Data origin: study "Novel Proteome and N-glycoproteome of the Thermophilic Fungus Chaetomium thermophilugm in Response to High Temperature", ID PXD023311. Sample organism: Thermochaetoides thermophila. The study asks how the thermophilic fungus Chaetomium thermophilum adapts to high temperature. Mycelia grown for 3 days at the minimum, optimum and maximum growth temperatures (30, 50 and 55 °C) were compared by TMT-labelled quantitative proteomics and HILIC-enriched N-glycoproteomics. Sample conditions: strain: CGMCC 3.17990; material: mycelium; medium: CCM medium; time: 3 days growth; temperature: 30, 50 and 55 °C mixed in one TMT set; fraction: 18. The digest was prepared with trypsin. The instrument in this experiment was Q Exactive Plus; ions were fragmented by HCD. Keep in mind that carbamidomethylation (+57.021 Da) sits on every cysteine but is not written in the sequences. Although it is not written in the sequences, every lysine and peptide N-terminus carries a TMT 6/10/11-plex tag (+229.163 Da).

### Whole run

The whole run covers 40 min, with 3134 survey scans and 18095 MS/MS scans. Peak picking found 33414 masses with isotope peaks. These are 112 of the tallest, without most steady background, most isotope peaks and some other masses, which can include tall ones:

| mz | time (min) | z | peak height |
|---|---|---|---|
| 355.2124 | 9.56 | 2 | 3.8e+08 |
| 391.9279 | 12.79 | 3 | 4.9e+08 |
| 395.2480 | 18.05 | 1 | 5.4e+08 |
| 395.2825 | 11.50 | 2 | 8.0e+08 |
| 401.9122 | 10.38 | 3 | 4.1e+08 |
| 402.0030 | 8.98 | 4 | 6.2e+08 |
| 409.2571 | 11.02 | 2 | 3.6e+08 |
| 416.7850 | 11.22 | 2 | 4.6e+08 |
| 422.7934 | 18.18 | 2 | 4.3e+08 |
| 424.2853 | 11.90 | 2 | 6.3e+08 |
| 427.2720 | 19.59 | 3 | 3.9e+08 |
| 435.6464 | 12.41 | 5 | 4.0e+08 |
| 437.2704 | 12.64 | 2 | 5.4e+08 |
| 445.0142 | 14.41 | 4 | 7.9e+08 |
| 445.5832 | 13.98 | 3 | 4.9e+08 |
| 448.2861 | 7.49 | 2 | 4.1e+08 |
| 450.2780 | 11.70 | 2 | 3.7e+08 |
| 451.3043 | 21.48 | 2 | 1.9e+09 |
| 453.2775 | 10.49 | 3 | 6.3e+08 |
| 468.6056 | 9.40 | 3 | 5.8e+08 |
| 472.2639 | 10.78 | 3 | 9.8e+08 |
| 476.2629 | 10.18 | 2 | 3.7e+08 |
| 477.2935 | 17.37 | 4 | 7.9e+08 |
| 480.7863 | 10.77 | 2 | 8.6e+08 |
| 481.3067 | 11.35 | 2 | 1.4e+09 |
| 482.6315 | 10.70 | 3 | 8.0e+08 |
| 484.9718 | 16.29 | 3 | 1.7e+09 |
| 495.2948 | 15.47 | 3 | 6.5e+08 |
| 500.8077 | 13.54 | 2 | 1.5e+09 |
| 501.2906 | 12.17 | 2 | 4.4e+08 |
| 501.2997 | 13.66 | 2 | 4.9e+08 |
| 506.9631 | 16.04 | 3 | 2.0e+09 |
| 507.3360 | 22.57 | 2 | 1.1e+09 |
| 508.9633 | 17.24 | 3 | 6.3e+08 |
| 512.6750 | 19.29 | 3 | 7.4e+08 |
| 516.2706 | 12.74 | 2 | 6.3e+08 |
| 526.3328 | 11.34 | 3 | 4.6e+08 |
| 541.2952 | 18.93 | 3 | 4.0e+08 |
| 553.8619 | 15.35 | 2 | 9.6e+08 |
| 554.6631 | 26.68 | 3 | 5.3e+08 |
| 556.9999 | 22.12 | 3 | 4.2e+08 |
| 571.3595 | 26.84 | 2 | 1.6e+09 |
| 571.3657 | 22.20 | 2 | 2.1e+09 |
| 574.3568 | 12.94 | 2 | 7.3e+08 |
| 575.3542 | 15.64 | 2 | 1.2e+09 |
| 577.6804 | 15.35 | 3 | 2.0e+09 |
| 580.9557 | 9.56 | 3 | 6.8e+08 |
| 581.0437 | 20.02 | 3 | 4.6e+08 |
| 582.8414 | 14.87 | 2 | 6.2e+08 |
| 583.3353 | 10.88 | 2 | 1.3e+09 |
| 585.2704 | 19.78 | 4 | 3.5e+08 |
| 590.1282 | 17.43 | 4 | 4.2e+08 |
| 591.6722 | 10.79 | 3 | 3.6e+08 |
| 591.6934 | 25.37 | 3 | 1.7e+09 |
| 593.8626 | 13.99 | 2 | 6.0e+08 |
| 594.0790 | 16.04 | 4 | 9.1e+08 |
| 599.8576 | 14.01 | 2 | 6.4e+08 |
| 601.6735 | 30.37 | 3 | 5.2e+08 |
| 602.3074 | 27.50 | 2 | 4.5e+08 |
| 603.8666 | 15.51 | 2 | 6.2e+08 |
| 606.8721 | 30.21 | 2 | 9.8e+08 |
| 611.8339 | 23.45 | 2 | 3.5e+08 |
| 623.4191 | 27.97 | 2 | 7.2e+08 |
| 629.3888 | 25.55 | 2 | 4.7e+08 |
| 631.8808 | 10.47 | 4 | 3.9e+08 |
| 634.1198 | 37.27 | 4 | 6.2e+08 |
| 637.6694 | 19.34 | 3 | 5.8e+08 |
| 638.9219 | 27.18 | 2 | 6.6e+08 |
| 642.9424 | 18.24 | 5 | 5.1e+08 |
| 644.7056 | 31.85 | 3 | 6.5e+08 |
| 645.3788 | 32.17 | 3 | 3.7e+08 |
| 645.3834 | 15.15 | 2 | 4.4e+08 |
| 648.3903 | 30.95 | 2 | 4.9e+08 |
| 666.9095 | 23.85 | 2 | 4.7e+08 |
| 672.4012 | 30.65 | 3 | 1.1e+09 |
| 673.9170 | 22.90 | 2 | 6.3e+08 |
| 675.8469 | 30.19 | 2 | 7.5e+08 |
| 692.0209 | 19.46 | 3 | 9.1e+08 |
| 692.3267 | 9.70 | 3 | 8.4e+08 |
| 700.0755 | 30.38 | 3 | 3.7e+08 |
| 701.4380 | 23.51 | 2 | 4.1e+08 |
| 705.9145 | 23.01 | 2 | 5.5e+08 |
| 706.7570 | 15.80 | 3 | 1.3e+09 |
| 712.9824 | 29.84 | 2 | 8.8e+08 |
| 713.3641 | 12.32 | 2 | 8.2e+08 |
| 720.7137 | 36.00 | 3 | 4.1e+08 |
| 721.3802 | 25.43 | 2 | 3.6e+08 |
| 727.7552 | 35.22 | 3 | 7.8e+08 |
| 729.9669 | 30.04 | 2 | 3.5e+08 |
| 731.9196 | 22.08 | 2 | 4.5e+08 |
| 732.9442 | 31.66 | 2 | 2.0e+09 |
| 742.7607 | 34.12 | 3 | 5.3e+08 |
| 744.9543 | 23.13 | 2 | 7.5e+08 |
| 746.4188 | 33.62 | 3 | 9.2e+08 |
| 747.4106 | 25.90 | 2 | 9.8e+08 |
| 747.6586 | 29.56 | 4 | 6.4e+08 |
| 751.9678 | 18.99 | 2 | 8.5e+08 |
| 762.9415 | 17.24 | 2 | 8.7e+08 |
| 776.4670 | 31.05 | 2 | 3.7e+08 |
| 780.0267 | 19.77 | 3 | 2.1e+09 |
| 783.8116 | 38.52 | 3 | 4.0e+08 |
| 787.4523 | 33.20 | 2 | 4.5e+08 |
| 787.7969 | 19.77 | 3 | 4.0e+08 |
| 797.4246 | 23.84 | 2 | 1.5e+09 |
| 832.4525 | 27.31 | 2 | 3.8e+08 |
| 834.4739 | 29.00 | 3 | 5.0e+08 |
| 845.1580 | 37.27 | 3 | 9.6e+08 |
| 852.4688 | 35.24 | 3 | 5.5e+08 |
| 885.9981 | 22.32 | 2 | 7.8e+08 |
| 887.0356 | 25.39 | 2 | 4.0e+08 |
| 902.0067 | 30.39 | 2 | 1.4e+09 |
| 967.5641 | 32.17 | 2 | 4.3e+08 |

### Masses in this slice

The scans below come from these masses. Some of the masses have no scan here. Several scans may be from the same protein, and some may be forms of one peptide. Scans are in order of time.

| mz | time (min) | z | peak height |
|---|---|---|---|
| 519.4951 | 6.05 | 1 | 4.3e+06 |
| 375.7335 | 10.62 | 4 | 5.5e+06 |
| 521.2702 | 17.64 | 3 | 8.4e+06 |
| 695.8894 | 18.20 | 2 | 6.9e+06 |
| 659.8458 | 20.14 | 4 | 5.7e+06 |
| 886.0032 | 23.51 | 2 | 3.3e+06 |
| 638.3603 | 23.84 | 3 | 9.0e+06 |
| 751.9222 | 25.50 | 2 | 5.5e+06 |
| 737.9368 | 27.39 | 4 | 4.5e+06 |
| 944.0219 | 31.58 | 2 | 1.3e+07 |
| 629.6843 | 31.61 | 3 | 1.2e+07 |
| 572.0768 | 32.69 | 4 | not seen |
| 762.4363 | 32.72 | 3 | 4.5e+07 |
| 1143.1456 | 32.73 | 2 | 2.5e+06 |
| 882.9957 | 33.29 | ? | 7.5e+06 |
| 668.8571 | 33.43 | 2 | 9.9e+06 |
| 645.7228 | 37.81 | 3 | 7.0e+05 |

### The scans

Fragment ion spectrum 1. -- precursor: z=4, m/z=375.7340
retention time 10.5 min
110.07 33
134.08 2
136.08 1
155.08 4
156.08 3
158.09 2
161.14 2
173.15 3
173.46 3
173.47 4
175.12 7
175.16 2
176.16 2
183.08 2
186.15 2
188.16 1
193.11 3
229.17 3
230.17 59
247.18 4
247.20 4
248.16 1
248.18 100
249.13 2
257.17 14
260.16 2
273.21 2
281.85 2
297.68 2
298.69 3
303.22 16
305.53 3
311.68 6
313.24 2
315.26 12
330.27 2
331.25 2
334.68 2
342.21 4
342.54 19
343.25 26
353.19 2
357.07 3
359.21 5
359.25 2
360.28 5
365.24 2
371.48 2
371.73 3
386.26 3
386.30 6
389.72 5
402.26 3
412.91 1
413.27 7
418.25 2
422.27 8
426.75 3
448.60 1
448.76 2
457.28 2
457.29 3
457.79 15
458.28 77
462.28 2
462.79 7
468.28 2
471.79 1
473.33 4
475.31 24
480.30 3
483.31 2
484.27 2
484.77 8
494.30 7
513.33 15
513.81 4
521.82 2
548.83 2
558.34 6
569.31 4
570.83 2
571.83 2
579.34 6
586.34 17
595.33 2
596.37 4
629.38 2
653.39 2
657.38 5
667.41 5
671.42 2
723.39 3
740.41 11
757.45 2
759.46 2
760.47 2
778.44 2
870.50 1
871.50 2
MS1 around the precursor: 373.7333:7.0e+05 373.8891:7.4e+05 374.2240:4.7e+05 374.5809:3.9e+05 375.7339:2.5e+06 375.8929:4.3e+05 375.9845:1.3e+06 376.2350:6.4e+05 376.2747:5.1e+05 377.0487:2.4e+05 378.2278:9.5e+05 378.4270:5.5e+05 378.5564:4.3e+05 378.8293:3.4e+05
Candidates: unknown

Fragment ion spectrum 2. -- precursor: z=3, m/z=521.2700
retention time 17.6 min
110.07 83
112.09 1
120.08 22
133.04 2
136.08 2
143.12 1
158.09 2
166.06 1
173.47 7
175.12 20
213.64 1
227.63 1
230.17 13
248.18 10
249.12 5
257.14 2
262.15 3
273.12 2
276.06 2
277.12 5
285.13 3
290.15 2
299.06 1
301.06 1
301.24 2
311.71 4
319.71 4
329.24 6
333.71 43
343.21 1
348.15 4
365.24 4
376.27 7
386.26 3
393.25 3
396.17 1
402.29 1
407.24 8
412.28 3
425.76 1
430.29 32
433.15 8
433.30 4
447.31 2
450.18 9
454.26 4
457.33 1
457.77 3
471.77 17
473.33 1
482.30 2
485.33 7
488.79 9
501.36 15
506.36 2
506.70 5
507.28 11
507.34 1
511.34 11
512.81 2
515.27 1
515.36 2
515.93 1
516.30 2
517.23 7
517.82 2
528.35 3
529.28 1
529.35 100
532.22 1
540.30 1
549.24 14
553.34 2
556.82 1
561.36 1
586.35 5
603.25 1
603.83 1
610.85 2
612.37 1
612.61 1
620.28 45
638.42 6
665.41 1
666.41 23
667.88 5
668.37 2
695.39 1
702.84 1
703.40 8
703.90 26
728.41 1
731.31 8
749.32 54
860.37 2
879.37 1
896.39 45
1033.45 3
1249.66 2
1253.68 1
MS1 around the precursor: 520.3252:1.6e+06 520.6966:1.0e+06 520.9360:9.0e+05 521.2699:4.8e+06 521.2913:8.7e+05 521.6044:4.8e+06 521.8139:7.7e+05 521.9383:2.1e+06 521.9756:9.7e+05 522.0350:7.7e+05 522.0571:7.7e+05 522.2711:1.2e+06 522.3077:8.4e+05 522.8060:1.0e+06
Candidates:
  VTVHFEAVCDR, firm, 99%
Marked peaks: 175.12 y1, 290.15 y2, 450.18 y3, 549.24 y4, 620.28 y5, 749.32 y6, 896.39 y7, 1033.45 y8, 517.23 y8(2+), 329.24 b1, 430.29 b2, 529.35 b3, 666.41 b4, 333.71 b4(2+), 407.24 b5(2+), 471.77 b6(2+), 507.28 b7(2+), 556.82 b8(2+), 158.09 y1-17, 273.12 y2-17, 433.15 y3-17, 532.22 y4-17, 603.25 y5-17, 731.31 y6-18, 879.37 y7-17, 412.28 b2-18, 511.34 b3-18, 301.24 a1, 402.29 a2, 501.36 a3, 638.42 a4, 515.27 precursor-18(3+), 249.12 int. FE-28, 257.14 int. HF-28, 276.06 int. CD, 277.12 int. FE, 285.13 int. HF, 348.15 int. FEA, 110.07 imm. H, 112.09 imm. R-17, 120.08 imm. F, 133.04 imm. C(cam), 230.17 whole tag

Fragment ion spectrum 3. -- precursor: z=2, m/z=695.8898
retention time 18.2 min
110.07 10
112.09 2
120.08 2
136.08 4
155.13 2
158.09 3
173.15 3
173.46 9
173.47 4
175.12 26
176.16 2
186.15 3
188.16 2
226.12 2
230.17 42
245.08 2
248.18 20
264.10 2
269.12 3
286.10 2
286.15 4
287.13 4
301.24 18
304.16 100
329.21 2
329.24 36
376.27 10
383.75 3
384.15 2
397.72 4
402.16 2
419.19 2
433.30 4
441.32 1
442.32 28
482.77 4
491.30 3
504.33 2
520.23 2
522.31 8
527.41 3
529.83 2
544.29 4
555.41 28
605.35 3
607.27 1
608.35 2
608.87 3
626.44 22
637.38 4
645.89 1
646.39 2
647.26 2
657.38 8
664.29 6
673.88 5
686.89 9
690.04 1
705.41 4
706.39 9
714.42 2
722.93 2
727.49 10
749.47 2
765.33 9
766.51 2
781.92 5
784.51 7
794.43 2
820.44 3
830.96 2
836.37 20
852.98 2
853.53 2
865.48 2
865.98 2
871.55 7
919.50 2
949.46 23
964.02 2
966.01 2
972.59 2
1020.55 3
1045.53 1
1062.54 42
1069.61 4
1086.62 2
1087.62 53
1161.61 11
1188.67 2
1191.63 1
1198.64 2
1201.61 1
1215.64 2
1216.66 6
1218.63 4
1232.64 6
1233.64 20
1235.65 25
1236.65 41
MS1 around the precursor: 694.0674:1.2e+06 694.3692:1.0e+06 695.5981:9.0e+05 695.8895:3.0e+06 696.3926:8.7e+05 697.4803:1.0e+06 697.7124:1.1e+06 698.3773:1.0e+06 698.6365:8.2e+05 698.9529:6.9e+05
Candidates:
  VLLATGSTDER, firm, 99%
Marked peaks: 175.12 y1, 304.16 y2, 419.19 y3, 520.23 y4, 607.27 y5, 664.29 y6, 765.33 y7, 836.37 y8, 949.46 y9, 1062.54 y10, 329.24 b1, 442.32 b2, 555.41 b3, 626.44 b4, 727.49 b5, 784.51 b6, 871.55 b7, 972.59 b8, 1087.62 b9, 1216.66 b10, 158.09 y1-17, 286.15 y2-18, 287.13 y2-17, 402.16 y3-17, 647.26 y6-17, 766.51 b6-18, 853.53 b7-18, 1069.61 b9-18, 1198.64 b10-18, 301.24 a1, 527.41 a3, 1188.67 a10, 686.89 precursor-18(2+), 245.08 int. DE, 112.09 imm. R-17, 230.17 whole tag

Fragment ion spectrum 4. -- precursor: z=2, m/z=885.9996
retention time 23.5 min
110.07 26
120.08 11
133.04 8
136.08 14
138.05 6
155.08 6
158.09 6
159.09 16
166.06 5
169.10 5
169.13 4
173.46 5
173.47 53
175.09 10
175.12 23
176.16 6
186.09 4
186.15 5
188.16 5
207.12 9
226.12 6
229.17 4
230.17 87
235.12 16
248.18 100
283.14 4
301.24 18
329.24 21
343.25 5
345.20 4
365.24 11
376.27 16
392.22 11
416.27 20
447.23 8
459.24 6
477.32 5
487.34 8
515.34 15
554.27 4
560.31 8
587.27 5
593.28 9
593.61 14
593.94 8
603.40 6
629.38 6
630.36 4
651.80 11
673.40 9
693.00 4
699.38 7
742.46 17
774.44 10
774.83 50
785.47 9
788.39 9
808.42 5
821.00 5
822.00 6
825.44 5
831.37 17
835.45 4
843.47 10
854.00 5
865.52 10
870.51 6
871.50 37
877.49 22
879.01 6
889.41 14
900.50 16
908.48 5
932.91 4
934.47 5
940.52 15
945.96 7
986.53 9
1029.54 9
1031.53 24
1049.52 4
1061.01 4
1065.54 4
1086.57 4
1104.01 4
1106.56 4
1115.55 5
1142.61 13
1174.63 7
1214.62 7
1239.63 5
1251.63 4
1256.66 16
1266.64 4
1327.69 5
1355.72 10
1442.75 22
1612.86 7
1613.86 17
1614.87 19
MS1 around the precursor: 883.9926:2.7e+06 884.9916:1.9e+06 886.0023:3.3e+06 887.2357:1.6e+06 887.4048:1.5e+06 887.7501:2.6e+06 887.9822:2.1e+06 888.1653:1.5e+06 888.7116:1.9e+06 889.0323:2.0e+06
Candidates:
  VSVNGVDQ[Deamidated]GQLVGIR, firm, 99%
Marked peaks: 175.12 y1, 742.46 y7, 871.50 y8, 986.53 y9, 1142.61 y11, 1256.66 y12, 1355.72 y13, 1442.75 y14, 329.24 b1, 416.27 b2, 515.34 b3, 629.38 b4, 785.47 b6, 900.50 b7, 1029.54 b8, 1086.57 b9, 1214.62 b10, 1327.69 b11, 158.09 y1-17, 1239.63 y12-17, 301.24 a1, 487.34 a3, 877.49 precursor-17(2+), 230.17 whole tag

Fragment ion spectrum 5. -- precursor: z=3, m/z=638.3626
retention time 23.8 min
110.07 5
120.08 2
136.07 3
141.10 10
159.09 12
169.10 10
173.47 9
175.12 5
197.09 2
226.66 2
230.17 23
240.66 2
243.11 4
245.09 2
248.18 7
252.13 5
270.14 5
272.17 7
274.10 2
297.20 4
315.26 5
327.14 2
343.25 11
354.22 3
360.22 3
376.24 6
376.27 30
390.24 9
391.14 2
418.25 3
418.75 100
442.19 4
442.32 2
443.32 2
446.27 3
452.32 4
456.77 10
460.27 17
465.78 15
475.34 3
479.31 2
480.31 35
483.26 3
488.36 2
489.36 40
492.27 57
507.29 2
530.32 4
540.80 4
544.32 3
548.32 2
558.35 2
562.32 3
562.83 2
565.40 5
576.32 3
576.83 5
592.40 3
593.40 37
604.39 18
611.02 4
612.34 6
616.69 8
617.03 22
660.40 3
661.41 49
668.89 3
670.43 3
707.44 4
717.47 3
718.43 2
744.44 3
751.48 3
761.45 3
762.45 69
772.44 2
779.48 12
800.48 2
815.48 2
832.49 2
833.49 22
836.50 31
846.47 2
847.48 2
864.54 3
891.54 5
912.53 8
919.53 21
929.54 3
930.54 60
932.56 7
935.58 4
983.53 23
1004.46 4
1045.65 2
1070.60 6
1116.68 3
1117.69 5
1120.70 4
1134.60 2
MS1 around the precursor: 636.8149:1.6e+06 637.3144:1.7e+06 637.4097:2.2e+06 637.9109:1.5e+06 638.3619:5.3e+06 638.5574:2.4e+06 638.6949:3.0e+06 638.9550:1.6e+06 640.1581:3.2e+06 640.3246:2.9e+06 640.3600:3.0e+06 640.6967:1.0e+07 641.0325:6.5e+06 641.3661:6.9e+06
Candidates:
  IHLWGM[Oxidation]PATGDLK, firm, 99%
Marked peaks: 376.27 y1, 489.36 y2, 604.39 y3, 661.41 y4, 762.45 y5, 833.49 y6, 930.54 y7, 465.78 y7(2+), 1134.60 y9, 343.25 b1, 480.31 b2, 240.66 b2(2+), 593.40 b3, 297.20 b3(2+), 779.48 b4, 390.24 b4(2+), 836.50 b5, 418.75 b5(2+), 983.53 b6, 492.27 b6(2+), 540.80 b7(2+), 576.32 b8(2+), 744.44 y5-18, 815.48 y6-18, 912.53 y7-18, 456.77 y7-18(2+), 1070.60 y9-64, 919.53 b6-64, 483.26 b6-18(2+), 315.26 a1, 452.32 a2, 565.40 a3, 751.48 a4, 617.03 precursor-64(3+), 141.10 int. PA-28, 169.10 int. PA, 245.09 int. M[Oxidation]P, 252.13 int. PAT-18, 270.14 int. PAT, 274.10 int. TGD, 391.14 int. WGM[Oxidation], 442.19 int. PATGD, 110.07 imm. H, 159.09 imm. W, 230.17 whole tag

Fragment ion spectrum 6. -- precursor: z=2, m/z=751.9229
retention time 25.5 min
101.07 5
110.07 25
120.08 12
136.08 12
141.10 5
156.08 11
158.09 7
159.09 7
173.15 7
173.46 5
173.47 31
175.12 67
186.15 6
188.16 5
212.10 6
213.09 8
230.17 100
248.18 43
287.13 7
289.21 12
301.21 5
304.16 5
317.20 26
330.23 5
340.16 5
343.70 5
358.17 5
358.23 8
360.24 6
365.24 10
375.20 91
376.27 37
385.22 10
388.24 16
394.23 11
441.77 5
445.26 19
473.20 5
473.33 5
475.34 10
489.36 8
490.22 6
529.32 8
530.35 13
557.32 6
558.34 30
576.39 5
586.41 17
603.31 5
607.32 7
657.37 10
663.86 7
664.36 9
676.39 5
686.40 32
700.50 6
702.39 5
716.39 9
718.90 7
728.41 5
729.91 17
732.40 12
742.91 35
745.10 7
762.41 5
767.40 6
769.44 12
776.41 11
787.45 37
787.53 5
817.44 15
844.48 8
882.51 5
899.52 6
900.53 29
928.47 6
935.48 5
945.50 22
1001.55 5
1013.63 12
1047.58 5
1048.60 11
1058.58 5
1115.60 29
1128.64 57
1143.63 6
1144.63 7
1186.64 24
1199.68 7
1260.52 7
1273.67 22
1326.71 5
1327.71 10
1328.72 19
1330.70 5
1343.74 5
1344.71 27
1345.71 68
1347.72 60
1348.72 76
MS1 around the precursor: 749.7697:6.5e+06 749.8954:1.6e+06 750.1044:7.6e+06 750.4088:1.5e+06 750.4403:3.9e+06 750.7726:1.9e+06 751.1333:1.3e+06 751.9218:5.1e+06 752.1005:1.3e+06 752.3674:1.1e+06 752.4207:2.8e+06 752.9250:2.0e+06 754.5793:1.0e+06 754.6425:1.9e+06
Candidates:
  SAGIQTLLDAER, firm, 99%
Marked peaks: 175.12 y1, 304.16 y2, 375.20 y3, 490.22 y4, 603.31 y5, 716.39 y6, 817.44 y7, 945.50 y8, 1058.58 y9, 1115.60 y10, 1186.64 y11, 317.20 b1, 388.24 b2, 445.26 b3, 558.34 b4, 686.40 b5, 787.45 b6, 900.53 b7, 1013.63 b8, 1128.64 b9, 1199.68 b10, 1328.72 b11, 158.09 y1-17, 287.13 y2-17, 358.17 y3-17, 473.20 y4-17, 928.47 y8-17, 769.44 b6-18, 289.21 a1, 360.24 a2, 530.35 a4, 742.91 precursor-18(2+), 101.07 imm. Q, 230.17 whole tag

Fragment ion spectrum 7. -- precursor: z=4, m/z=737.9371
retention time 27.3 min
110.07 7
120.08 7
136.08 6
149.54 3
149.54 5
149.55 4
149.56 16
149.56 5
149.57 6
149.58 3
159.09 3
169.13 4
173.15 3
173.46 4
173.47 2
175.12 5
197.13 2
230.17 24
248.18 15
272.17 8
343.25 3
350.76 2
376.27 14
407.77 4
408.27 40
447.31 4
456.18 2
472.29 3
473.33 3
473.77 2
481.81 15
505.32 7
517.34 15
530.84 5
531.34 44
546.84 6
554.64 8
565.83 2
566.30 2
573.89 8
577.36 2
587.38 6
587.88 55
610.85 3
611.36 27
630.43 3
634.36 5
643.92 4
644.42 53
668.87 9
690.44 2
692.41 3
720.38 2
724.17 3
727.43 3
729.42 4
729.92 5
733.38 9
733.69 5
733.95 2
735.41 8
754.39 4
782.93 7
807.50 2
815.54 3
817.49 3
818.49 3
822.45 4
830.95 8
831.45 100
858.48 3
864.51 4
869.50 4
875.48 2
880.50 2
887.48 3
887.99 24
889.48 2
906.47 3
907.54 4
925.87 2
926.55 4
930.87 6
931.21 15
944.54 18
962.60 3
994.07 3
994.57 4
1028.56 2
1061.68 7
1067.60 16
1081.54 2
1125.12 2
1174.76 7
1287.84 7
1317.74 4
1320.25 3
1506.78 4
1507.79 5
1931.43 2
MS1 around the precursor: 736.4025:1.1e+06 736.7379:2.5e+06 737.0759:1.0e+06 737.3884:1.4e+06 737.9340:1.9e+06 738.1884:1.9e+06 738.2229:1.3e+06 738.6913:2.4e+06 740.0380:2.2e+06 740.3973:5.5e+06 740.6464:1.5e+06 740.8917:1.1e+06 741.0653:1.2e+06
Candidates:
  IKDFVILPVEDEKTEEK, firm, 99%
Marked peaks: 376.27 y1, 505.32 y2, 634.36 y3, 735.41 y4, 546.84 y5(2+), 611.36 y6(2+), 668.87 y7(2+), 782.93 y9(2+), 831.45 y10(2+), 554.64 y10(3+), 887.99 y11(2+), 944.54 y12(2+), 994.07 y13(2+), 1067.60 y14(2+), 1125.12 y15(2+), 869.50 y16(3+), 343.25 b1, 350.76 b2(2+), 815.54 b3, 408.27 b3(2+), 962.60 b4, 481.81 b4(2+), 1061.68 b5, 531.34 b5(2+), 1174.76 b6, 587.88 b6(2+), 1287.84 b7, 644.42 b7(2+), 864.51 b11(2+), 822.45 y10-18(2+), 169.13 int. PV-28, 197.13 int. PV, 120.08 imm. F, 230.17 whole tag, 994.57 y13(2+) isotope

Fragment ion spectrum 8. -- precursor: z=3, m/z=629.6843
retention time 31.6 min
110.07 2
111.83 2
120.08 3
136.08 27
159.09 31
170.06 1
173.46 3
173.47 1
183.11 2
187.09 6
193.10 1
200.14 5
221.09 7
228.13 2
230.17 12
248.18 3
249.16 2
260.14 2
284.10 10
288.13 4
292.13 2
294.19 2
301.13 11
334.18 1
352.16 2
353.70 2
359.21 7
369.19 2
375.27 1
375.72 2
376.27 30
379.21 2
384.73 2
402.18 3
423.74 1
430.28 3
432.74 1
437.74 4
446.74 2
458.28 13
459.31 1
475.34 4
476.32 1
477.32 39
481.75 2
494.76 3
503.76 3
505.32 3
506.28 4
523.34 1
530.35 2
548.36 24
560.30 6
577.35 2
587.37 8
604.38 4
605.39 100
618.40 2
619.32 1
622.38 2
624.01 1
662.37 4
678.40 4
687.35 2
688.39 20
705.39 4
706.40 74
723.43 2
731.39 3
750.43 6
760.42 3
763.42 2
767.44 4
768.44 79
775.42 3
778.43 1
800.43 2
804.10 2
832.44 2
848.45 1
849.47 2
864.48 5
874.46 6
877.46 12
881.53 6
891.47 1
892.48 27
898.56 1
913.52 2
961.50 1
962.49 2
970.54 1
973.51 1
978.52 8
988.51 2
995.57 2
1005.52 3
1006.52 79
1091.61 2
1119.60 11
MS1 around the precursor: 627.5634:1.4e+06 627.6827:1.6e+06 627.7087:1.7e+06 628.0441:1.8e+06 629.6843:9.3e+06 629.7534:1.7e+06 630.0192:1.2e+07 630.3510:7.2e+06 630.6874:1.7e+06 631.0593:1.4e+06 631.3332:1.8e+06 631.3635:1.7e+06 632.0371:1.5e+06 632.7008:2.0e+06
Candidates:
  EVFTWNIYGATK, firm, 99%
Marked peaks: 376.27 y1, 477.32 y2, 548.36 y3, 605.39 y4, 768.44 y5, 384.73 y5(2+), 881.53 y6, 995.57 y7, 359.21 b1, 458.28 b2, 706.40 b4, 892.48 b5, 1006.52 b6, 1119.60 b7, 459.31 y2-18, 530.35 y3-18, 587.37 y4-18, 294.19 y4-18(2+), 750.43 y5-18, 375.72 y5-18(2+), 688.39 b4-18, 874.46 b5-18, 988.51 b6-18, 430.28 a2, 577.35 a3, 678.40 a4, 864.48 a5, 978.52 a6, 1091.61 a7, 624.01 precursor-17(3+), 193.10 int. YG-28, 200.14 int. NI-28, 221.09 int. YG, 228.13 int. NI, 260.14 int. TW-28, 288.13 int. TW, 292.13 int. YGA, 301.13 int. WN, 334.18 int. IYG, 402.18 int. TWN, 120.08 imm. F, 136.08 imm. Y, 159.09 imm. W, 230.17 whole tag

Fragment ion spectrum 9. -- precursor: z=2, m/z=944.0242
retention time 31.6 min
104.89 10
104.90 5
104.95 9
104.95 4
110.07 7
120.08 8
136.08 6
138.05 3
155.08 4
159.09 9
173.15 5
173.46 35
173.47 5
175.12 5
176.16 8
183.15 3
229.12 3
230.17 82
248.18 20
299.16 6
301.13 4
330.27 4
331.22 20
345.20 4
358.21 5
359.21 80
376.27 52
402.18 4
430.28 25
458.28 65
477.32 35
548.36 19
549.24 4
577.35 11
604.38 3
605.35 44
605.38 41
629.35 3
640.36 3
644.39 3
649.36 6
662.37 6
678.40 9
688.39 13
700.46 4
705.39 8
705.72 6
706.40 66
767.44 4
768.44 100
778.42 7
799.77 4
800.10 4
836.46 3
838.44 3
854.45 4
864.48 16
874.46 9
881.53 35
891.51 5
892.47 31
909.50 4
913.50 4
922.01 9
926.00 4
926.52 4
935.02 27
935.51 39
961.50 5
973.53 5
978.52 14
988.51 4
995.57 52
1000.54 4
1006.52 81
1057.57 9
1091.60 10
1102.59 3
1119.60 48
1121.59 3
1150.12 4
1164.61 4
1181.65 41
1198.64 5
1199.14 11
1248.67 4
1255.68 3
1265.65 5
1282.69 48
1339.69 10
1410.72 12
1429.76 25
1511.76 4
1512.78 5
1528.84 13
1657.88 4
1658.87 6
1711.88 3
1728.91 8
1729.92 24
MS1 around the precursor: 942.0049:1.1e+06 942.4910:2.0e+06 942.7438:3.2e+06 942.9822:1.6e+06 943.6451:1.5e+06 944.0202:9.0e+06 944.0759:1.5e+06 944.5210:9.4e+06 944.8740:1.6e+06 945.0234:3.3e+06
The same neutral mass as scan 8, in a different charge state and at about the same time. Recurring here: scan 8's b7, y1, y2, y3, y4, y5, y6 and y7.
Candidates:
  EVFTWNIYGATK, firm, 99%
Marked peaks: 376.27 y1, 477.32 y2, 548.36 y3, 605.38 y4, 768.44 y5, 881.53 y6, 995.57 y7, 1181.65 y8, 1429.76 y10, 1528.84 y11, 359.21 b1, 458.28 b2, 605.35 b3, 706.40 b4, 892.47 b5, 1006.52 b6, 1119.60 b7, 1339.69 b9, 1410.72 b10, 1511.76 b11, 1164.61 y8-17, 688.39 b4-18, 874.46 b5-18, 988.51 b6-18, 331.22 a1, 430.28 a2, 577.35 a3, 678.40 a4, 864.48 a5, 978.52 a6, 1091.60 a7, 935.02 precursor-18(2+), 935.51 precursor-17(2+), 301.13 int. WN, 402.18 int. TWN, 549.24 int. FTWN, 120.08 imm. F, 136.08 imm. Y, 159.09 imm. W, 230.17 whole tag, 1512.78 b11 isotope

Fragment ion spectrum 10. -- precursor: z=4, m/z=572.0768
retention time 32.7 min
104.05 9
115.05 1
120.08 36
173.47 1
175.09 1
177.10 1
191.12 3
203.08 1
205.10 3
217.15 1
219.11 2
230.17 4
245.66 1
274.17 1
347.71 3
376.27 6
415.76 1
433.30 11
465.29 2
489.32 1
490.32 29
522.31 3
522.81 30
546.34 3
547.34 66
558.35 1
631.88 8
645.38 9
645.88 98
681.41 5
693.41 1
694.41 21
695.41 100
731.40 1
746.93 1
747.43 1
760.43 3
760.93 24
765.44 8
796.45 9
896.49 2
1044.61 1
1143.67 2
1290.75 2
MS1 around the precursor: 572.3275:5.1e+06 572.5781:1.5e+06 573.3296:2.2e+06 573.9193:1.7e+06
Candidates:
  KNEVDVFVMAFGGGK, firm, 99%
Marked peaks: 376.27 y1, 433.30 y2, 217.15 y2(2+), 490.32 y3, 245.66 y3(2+), 547.34 y4, 274.17 y4(2+), 694.41 y5, 347.71 y5(2+), 765.44 y6, 896.49 y7, 415.76 b3(2+), 465.29 b4(2+), 1044.61 b5, 522.81 b5(2+), 1143.67 b6, 1290.75 b7, 645.88 b7(2+), 695.41 b8(2+), 760.93 b9(2+), 796.45 b10(2+), 115.05 int. GG, 175.09 int. MA-28, 177.10 int. FG-28, 191.12 int. AF-28, 203.08 int. MA, 205.10 int. FG, 219.11 int. AF, 104.05 imm. M, 120.08 imm. F, 230.17 whole tag

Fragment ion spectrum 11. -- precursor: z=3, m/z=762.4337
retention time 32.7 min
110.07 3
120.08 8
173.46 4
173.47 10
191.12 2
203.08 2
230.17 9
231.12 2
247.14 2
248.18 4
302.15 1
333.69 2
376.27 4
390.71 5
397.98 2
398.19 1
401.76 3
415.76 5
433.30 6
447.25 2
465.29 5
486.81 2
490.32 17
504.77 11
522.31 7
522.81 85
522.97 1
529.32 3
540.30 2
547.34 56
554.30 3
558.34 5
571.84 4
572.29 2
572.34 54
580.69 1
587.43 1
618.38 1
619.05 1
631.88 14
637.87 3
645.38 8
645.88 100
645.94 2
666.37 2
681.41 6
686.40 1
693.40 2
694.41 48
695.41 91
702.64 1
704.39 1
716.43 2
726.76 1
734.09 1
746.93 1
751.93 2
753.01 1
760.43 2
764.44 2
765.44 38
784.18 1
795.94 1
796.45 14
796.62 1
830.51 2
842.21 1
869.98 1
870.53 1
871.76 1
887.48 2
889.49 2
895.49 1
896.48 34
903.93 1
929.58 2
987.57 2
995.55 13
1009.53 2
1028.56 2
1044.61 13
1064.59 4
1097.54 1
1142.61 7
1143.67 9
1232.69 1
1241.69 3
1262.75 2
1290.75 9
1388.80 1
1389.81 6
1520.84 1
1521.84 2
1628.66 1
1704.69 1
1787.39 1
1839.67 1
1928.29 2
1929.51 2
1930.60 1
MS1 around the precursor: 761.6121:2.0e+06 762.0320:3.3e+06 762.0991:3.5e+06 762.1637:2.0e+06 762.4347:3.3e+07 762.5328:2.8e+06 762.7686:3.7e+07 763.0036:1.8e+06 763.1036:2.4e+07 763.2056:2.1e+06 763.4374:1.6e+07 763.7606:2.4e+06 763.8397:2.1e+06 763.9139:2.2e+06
Same neutral mass as scan 10, at another charge and at about the same time. Recurring here: scan 10's b10(2+), y1, y2, y3, y4, y5, y6 and y7.
Candidates:
  KNEVDVFVMAFGGGK, firm, 99%
Marked peaks: 376.27 y1, 433.30 y2, 490.32 y3, 547.34 y4, 694.41 y5, 765.44 y6, 896.48 y7, 995.55 y8, 1142.61 y9, 1241.69 y10, 587.43 b1, 830.51 b3, 415.76 b3(2+), 929.58 b4, 465.29 b4(2+), 1044.61 b5, 522.81 b5(2+), 1143.67 b6, 572.34 b6(2+), 1290.75 b7, 645.88 b7(2+), 1389.81 b8, 695.41 b8(2+), 1520.84 b9, 796.45 b10(2+), 869.98 b11(2+), 686.40 b8-18(2+), 751.93 b9-18(2+), 889.49 b12-18(2+), 1262.75 a7, 203.08 int. MA, 231.12 int. VM, 247.14 int. VF, 302.15 int. VMA, 120.08 imm. F, 230.17 whole tag, 1521.84 b9 isotope

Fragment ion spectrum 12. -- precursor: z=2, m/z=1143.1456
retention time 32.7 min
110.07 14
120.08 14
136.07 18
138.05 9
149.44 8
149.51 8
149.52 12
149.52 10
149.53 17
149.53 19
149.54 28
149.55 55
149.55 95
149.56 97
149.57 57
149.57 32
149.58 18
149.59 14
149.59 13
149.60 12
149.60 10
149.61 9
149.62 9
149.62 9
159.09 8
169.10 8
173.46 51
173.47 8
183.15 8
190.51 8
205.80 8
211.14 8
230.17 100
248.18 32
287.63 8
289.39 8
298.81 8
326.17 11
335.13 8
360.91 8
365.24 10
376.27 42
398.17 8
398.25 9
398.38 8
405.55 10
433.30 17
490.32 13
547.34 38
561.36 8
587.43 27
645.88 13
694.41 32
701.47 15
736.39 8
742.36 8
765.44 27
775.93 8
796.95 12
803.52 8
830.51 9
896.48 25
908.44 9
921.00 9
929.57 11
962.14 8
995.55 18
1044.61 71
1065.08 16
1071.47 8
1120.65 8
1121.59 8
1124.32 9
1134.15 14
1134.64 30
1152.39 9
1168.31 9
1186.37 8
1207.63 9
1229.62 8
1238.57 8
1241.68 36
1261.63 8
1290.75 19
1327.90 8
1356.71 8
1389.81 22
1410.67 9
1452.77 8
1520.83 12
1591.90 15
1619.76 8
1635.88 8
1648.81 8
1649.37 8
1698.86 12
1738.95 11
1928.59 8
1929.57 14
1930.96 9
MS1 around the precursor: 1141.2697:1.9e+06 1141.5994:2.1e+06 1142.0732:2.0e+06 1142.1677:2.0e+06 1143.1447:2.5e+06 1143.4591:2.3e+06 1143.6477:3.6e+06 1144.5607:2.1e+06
The same neutral mass as scan 10, at another charge and at about the same time. The peaks in common include that scan's b7(2+), y1, y2, y3, y4, y5, y6 and y7.
Candidates:
  KNEVDVFVMAFGGGK, firm, 99%
Marked peaks: 376.27 y1, 433.30 y2, 490.32 y3, 547.34 y4, 694.41 y5, 765.44 y6, 896.48 y7, 995.55 y8, 1241.68 y10, 1356.71 y11, 1698.86 y14, 587.43 b1, 701.47 b2, 830.51 b3, 929.57 b4, 1044.61 b5, 1290.75 b7, 645.88 b7(2+), 1389.81 b8, 1591.90 b10, 1738.95 b11, 1134.15 precursor-18(2+), 1134.64 precursor-17(2+), 120.08 imm. F, 230.17 whole tag

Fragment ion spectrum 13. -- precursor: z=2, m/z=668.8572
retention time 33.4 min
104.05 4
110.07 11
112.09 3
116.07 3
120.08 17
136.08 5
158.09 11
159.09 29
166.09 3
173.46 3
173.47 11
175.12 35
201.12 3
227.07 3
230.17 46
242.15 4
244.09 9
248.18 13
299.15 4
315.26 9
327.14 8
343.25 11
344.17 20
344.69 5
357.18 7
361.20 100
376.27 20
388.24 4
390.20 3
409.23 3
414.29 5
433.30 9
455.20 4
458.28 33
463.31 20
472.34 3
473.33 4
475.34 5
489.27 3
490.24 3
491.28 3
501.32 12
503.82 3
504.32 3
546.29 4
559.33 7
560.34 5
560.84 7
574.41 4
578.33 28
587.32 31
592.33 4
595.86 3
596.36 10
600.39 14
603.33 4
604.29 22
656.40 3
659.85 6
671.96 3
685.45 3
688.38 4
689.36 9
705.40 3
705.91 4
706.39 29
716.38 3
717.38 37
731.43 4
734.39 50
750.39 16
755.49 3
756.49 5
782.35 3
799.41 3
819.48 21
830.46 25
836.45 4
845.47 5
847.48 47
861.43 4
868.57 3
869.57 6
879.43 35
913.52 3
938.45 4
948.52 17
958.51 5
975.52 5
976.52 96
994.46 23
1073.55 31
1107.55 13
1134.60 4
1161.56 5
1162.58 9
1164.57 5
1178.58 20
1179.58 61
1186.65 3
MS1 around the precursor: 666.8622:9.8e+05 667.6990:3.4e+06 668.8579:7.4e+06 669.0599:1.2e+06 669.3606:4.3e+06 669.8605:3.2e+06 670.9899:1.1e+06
Candidates:
  LDEFLEWR, firm, 99%
Marked peaks: 175.12 y1, 361.20 y2, 490.24 y3, 750.39 y5, 879.43 y6, 994.46 y7, 343.25 b1, 458.28 b2, 587.32 b3, 734.39 b4, 847.48 b5, 976.52 b6, 158.09 y1-17, 344.17 y2-17, 861.43 y6-18, 716.38 b4-18, 958.51 b6-18, 315.26 a1, 559.33 a3, 706.39 a4, 819.48 a5, 948.52 a6, 659.85 precursor-18(2+), 390.20 int. EFL, 112.09 imm. R-17, 120.08 imm. F, 159.09 imm. W, 230.17 whole tag

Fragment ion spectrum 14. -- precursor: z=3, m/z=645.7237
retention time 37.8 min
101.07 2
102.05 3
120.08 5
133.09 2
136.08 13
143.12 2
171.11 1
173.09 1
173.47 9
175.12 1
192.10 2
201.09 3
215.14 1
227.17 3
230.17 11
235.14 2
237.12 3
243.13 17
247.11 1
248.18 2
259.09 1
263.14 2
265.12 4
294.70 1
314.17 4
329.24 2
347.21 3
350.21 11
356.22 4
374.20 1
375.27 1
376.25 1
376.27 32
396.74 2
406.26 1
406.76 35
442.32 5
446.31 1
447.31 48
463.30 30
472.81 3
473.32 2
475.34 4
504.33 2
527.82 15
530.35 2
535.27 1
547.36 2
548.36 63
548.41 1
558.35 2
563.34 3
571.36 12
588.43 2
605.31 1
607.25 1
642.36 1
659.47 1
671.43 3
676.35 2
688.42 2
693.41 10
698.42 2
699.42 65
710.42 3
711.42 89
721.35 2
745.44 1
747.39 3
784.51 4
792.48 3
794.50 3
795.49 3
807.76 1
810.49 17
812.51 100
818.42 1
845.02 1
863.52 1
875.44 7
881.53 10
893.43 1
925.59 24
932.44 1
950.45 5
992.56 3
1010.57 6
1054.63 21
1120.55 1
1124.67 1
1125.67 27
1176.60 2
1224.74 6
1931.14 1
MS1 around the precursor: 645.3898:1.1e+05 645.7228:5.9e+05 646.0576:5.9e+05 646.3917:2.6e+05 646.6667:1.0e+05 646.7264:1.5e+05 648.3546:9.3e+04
Candidates:
  VIEQLLEAVYTAK, firm, 99%
Marked peaks: 376.27 y1, 447.31 y2, 548.36 y3, 711.42 y4, 356.22 y4(2+), 810.49 y5, 881.53 y6, 1010.57 y7, 329.24 b1, 442.32 b2, 571.36 b3, 699.42 b4, 812.51 b5, 925.59 b6, 1054.63 b7, 1125.67 b8, 1224.74 b9, 530.35 y3-18, 693.41 y4-18, 347.21 y4-18(2+), 792.48 y5-18, 396.74 y5-18(2+), 863.52 y6-18, 992.56 y7-18, 794.50 b5-18, 795.49 b5-17, 671.43 a4, 784.51 a5, 143.12 int. AV-28, 171.11 int. AV, 173.09 int. TA, 201.09 int. EA, 215.14 int. IE-28, 227.17 int. LL, 235.14 int. VY-28, 237.12 int. YT-28, 243.13 int. IE, 247.11 int. YT-18, 263.14 int. VY, 265.12 int. YT, 314.17 int. LEA, 101.07 imm. Q, 102.05 imm. E, 136.08 imm. Y, 230.17 whole tag
Further peaks fit a co-eluting peptide: YPDAAAGLGATWSLCR, charge 3, m/z 646.66; its peaks: 175.12 y1, 535.27 y4, 605.31 b3, 676.35 b4, 721.35 y5, 747.39 b5, 818.42 b6, 875.44 b7, 893.43 y7, 950.45 y8, 1120.55 y10

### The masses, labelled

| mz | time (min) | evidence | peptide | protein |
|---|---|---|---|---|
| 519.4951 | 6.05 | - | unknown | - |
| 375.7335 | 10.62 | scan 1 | unknown | - |
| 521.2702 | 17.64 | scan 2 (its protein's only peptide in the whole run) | VTVHFEAVCDR | GPI-anchored cell surface glycoprotein (G0S6L4) (rests on one peptide) |
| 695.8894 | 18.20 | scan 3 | VLLATGSTDER | Uncharacterized protein (G0SFN5) |
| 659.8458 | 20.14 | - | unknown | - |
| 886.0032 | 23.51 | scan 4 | VSVNGVDQ[Deamidated]GQLVGIR | lytic cellulose monooxygenase (C4-dehydrogenating) (G0RYX6) |
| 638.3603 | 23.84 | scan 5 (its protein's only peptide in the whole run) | IHLWGM[Oxidation]PATGDLK | Putative inorganic phosphate transporter protein (G0RYQ7) (rests on one peptide) |
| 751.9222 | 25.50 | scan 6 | SAGIQTLLDAER | V-type proton ATPase subunit G (G0S9E2) |
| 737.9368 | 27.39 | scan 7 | IKDFVILPVEDEKTEEK | Uncharacterized protein (G0SFN5) |
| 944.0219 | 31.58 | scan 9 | EVFTWNIYGATK | Phosphatidylinositol transfer protein SFH5 (G0RXV4) |
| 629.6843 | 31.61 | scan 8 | EVFTWNIYGATK | Phosphatidylinositol transfer protein SFH5 (G0RXV4) |
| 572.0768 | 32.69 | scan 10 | KNEVDVFVMAFGGGK | Histidine--tRNA ligase, mitochondrial (G0SCM8) |
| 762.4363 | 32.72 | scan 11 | KNEVDVFVMAFGGGK | Histidine--tRNA ligase, mitochondrial (G0SCM8) |
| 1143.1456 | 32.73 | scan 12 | KNEVDVFVMAFGGGK | Histidine--tRNA ligase, mitochondrial (G0SCM8) |
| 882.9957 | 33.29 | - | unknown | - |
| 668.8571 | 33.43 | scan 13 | LDEFLEWR | Phosphatidylinositol transfer protein SFH5 (G0RXV4) |
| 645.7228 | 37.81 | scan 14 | VIEQLLEAVYTAK | V-type proton ATPase subunit G (G0S9E2) |

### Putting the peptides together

- Scans 3 and 7: 2 peptides of Uncharacterized protein (CTHT_0071490, G0SFN5, Chaetomium thermophilum). These scans cover residues 126-136 and 417-433 of its 517 residues.
- Scans 6 and 14: 2 peptides of V-type proton ATPase subunit G (CTHT_0045530, G0S9E2, Chaetomium thermophilum). These scans cover residues 6-17 and 96-108 of its 113 residues.
- Scans 8, 9 and 13: 2 peptides of Phosphatidylinositol transfer protein SFH5 (CTHT_0000520, G0RXV4, Chaetomium thermophilum). These scans cover residues 194-205 and 214-221 of its 364 residues.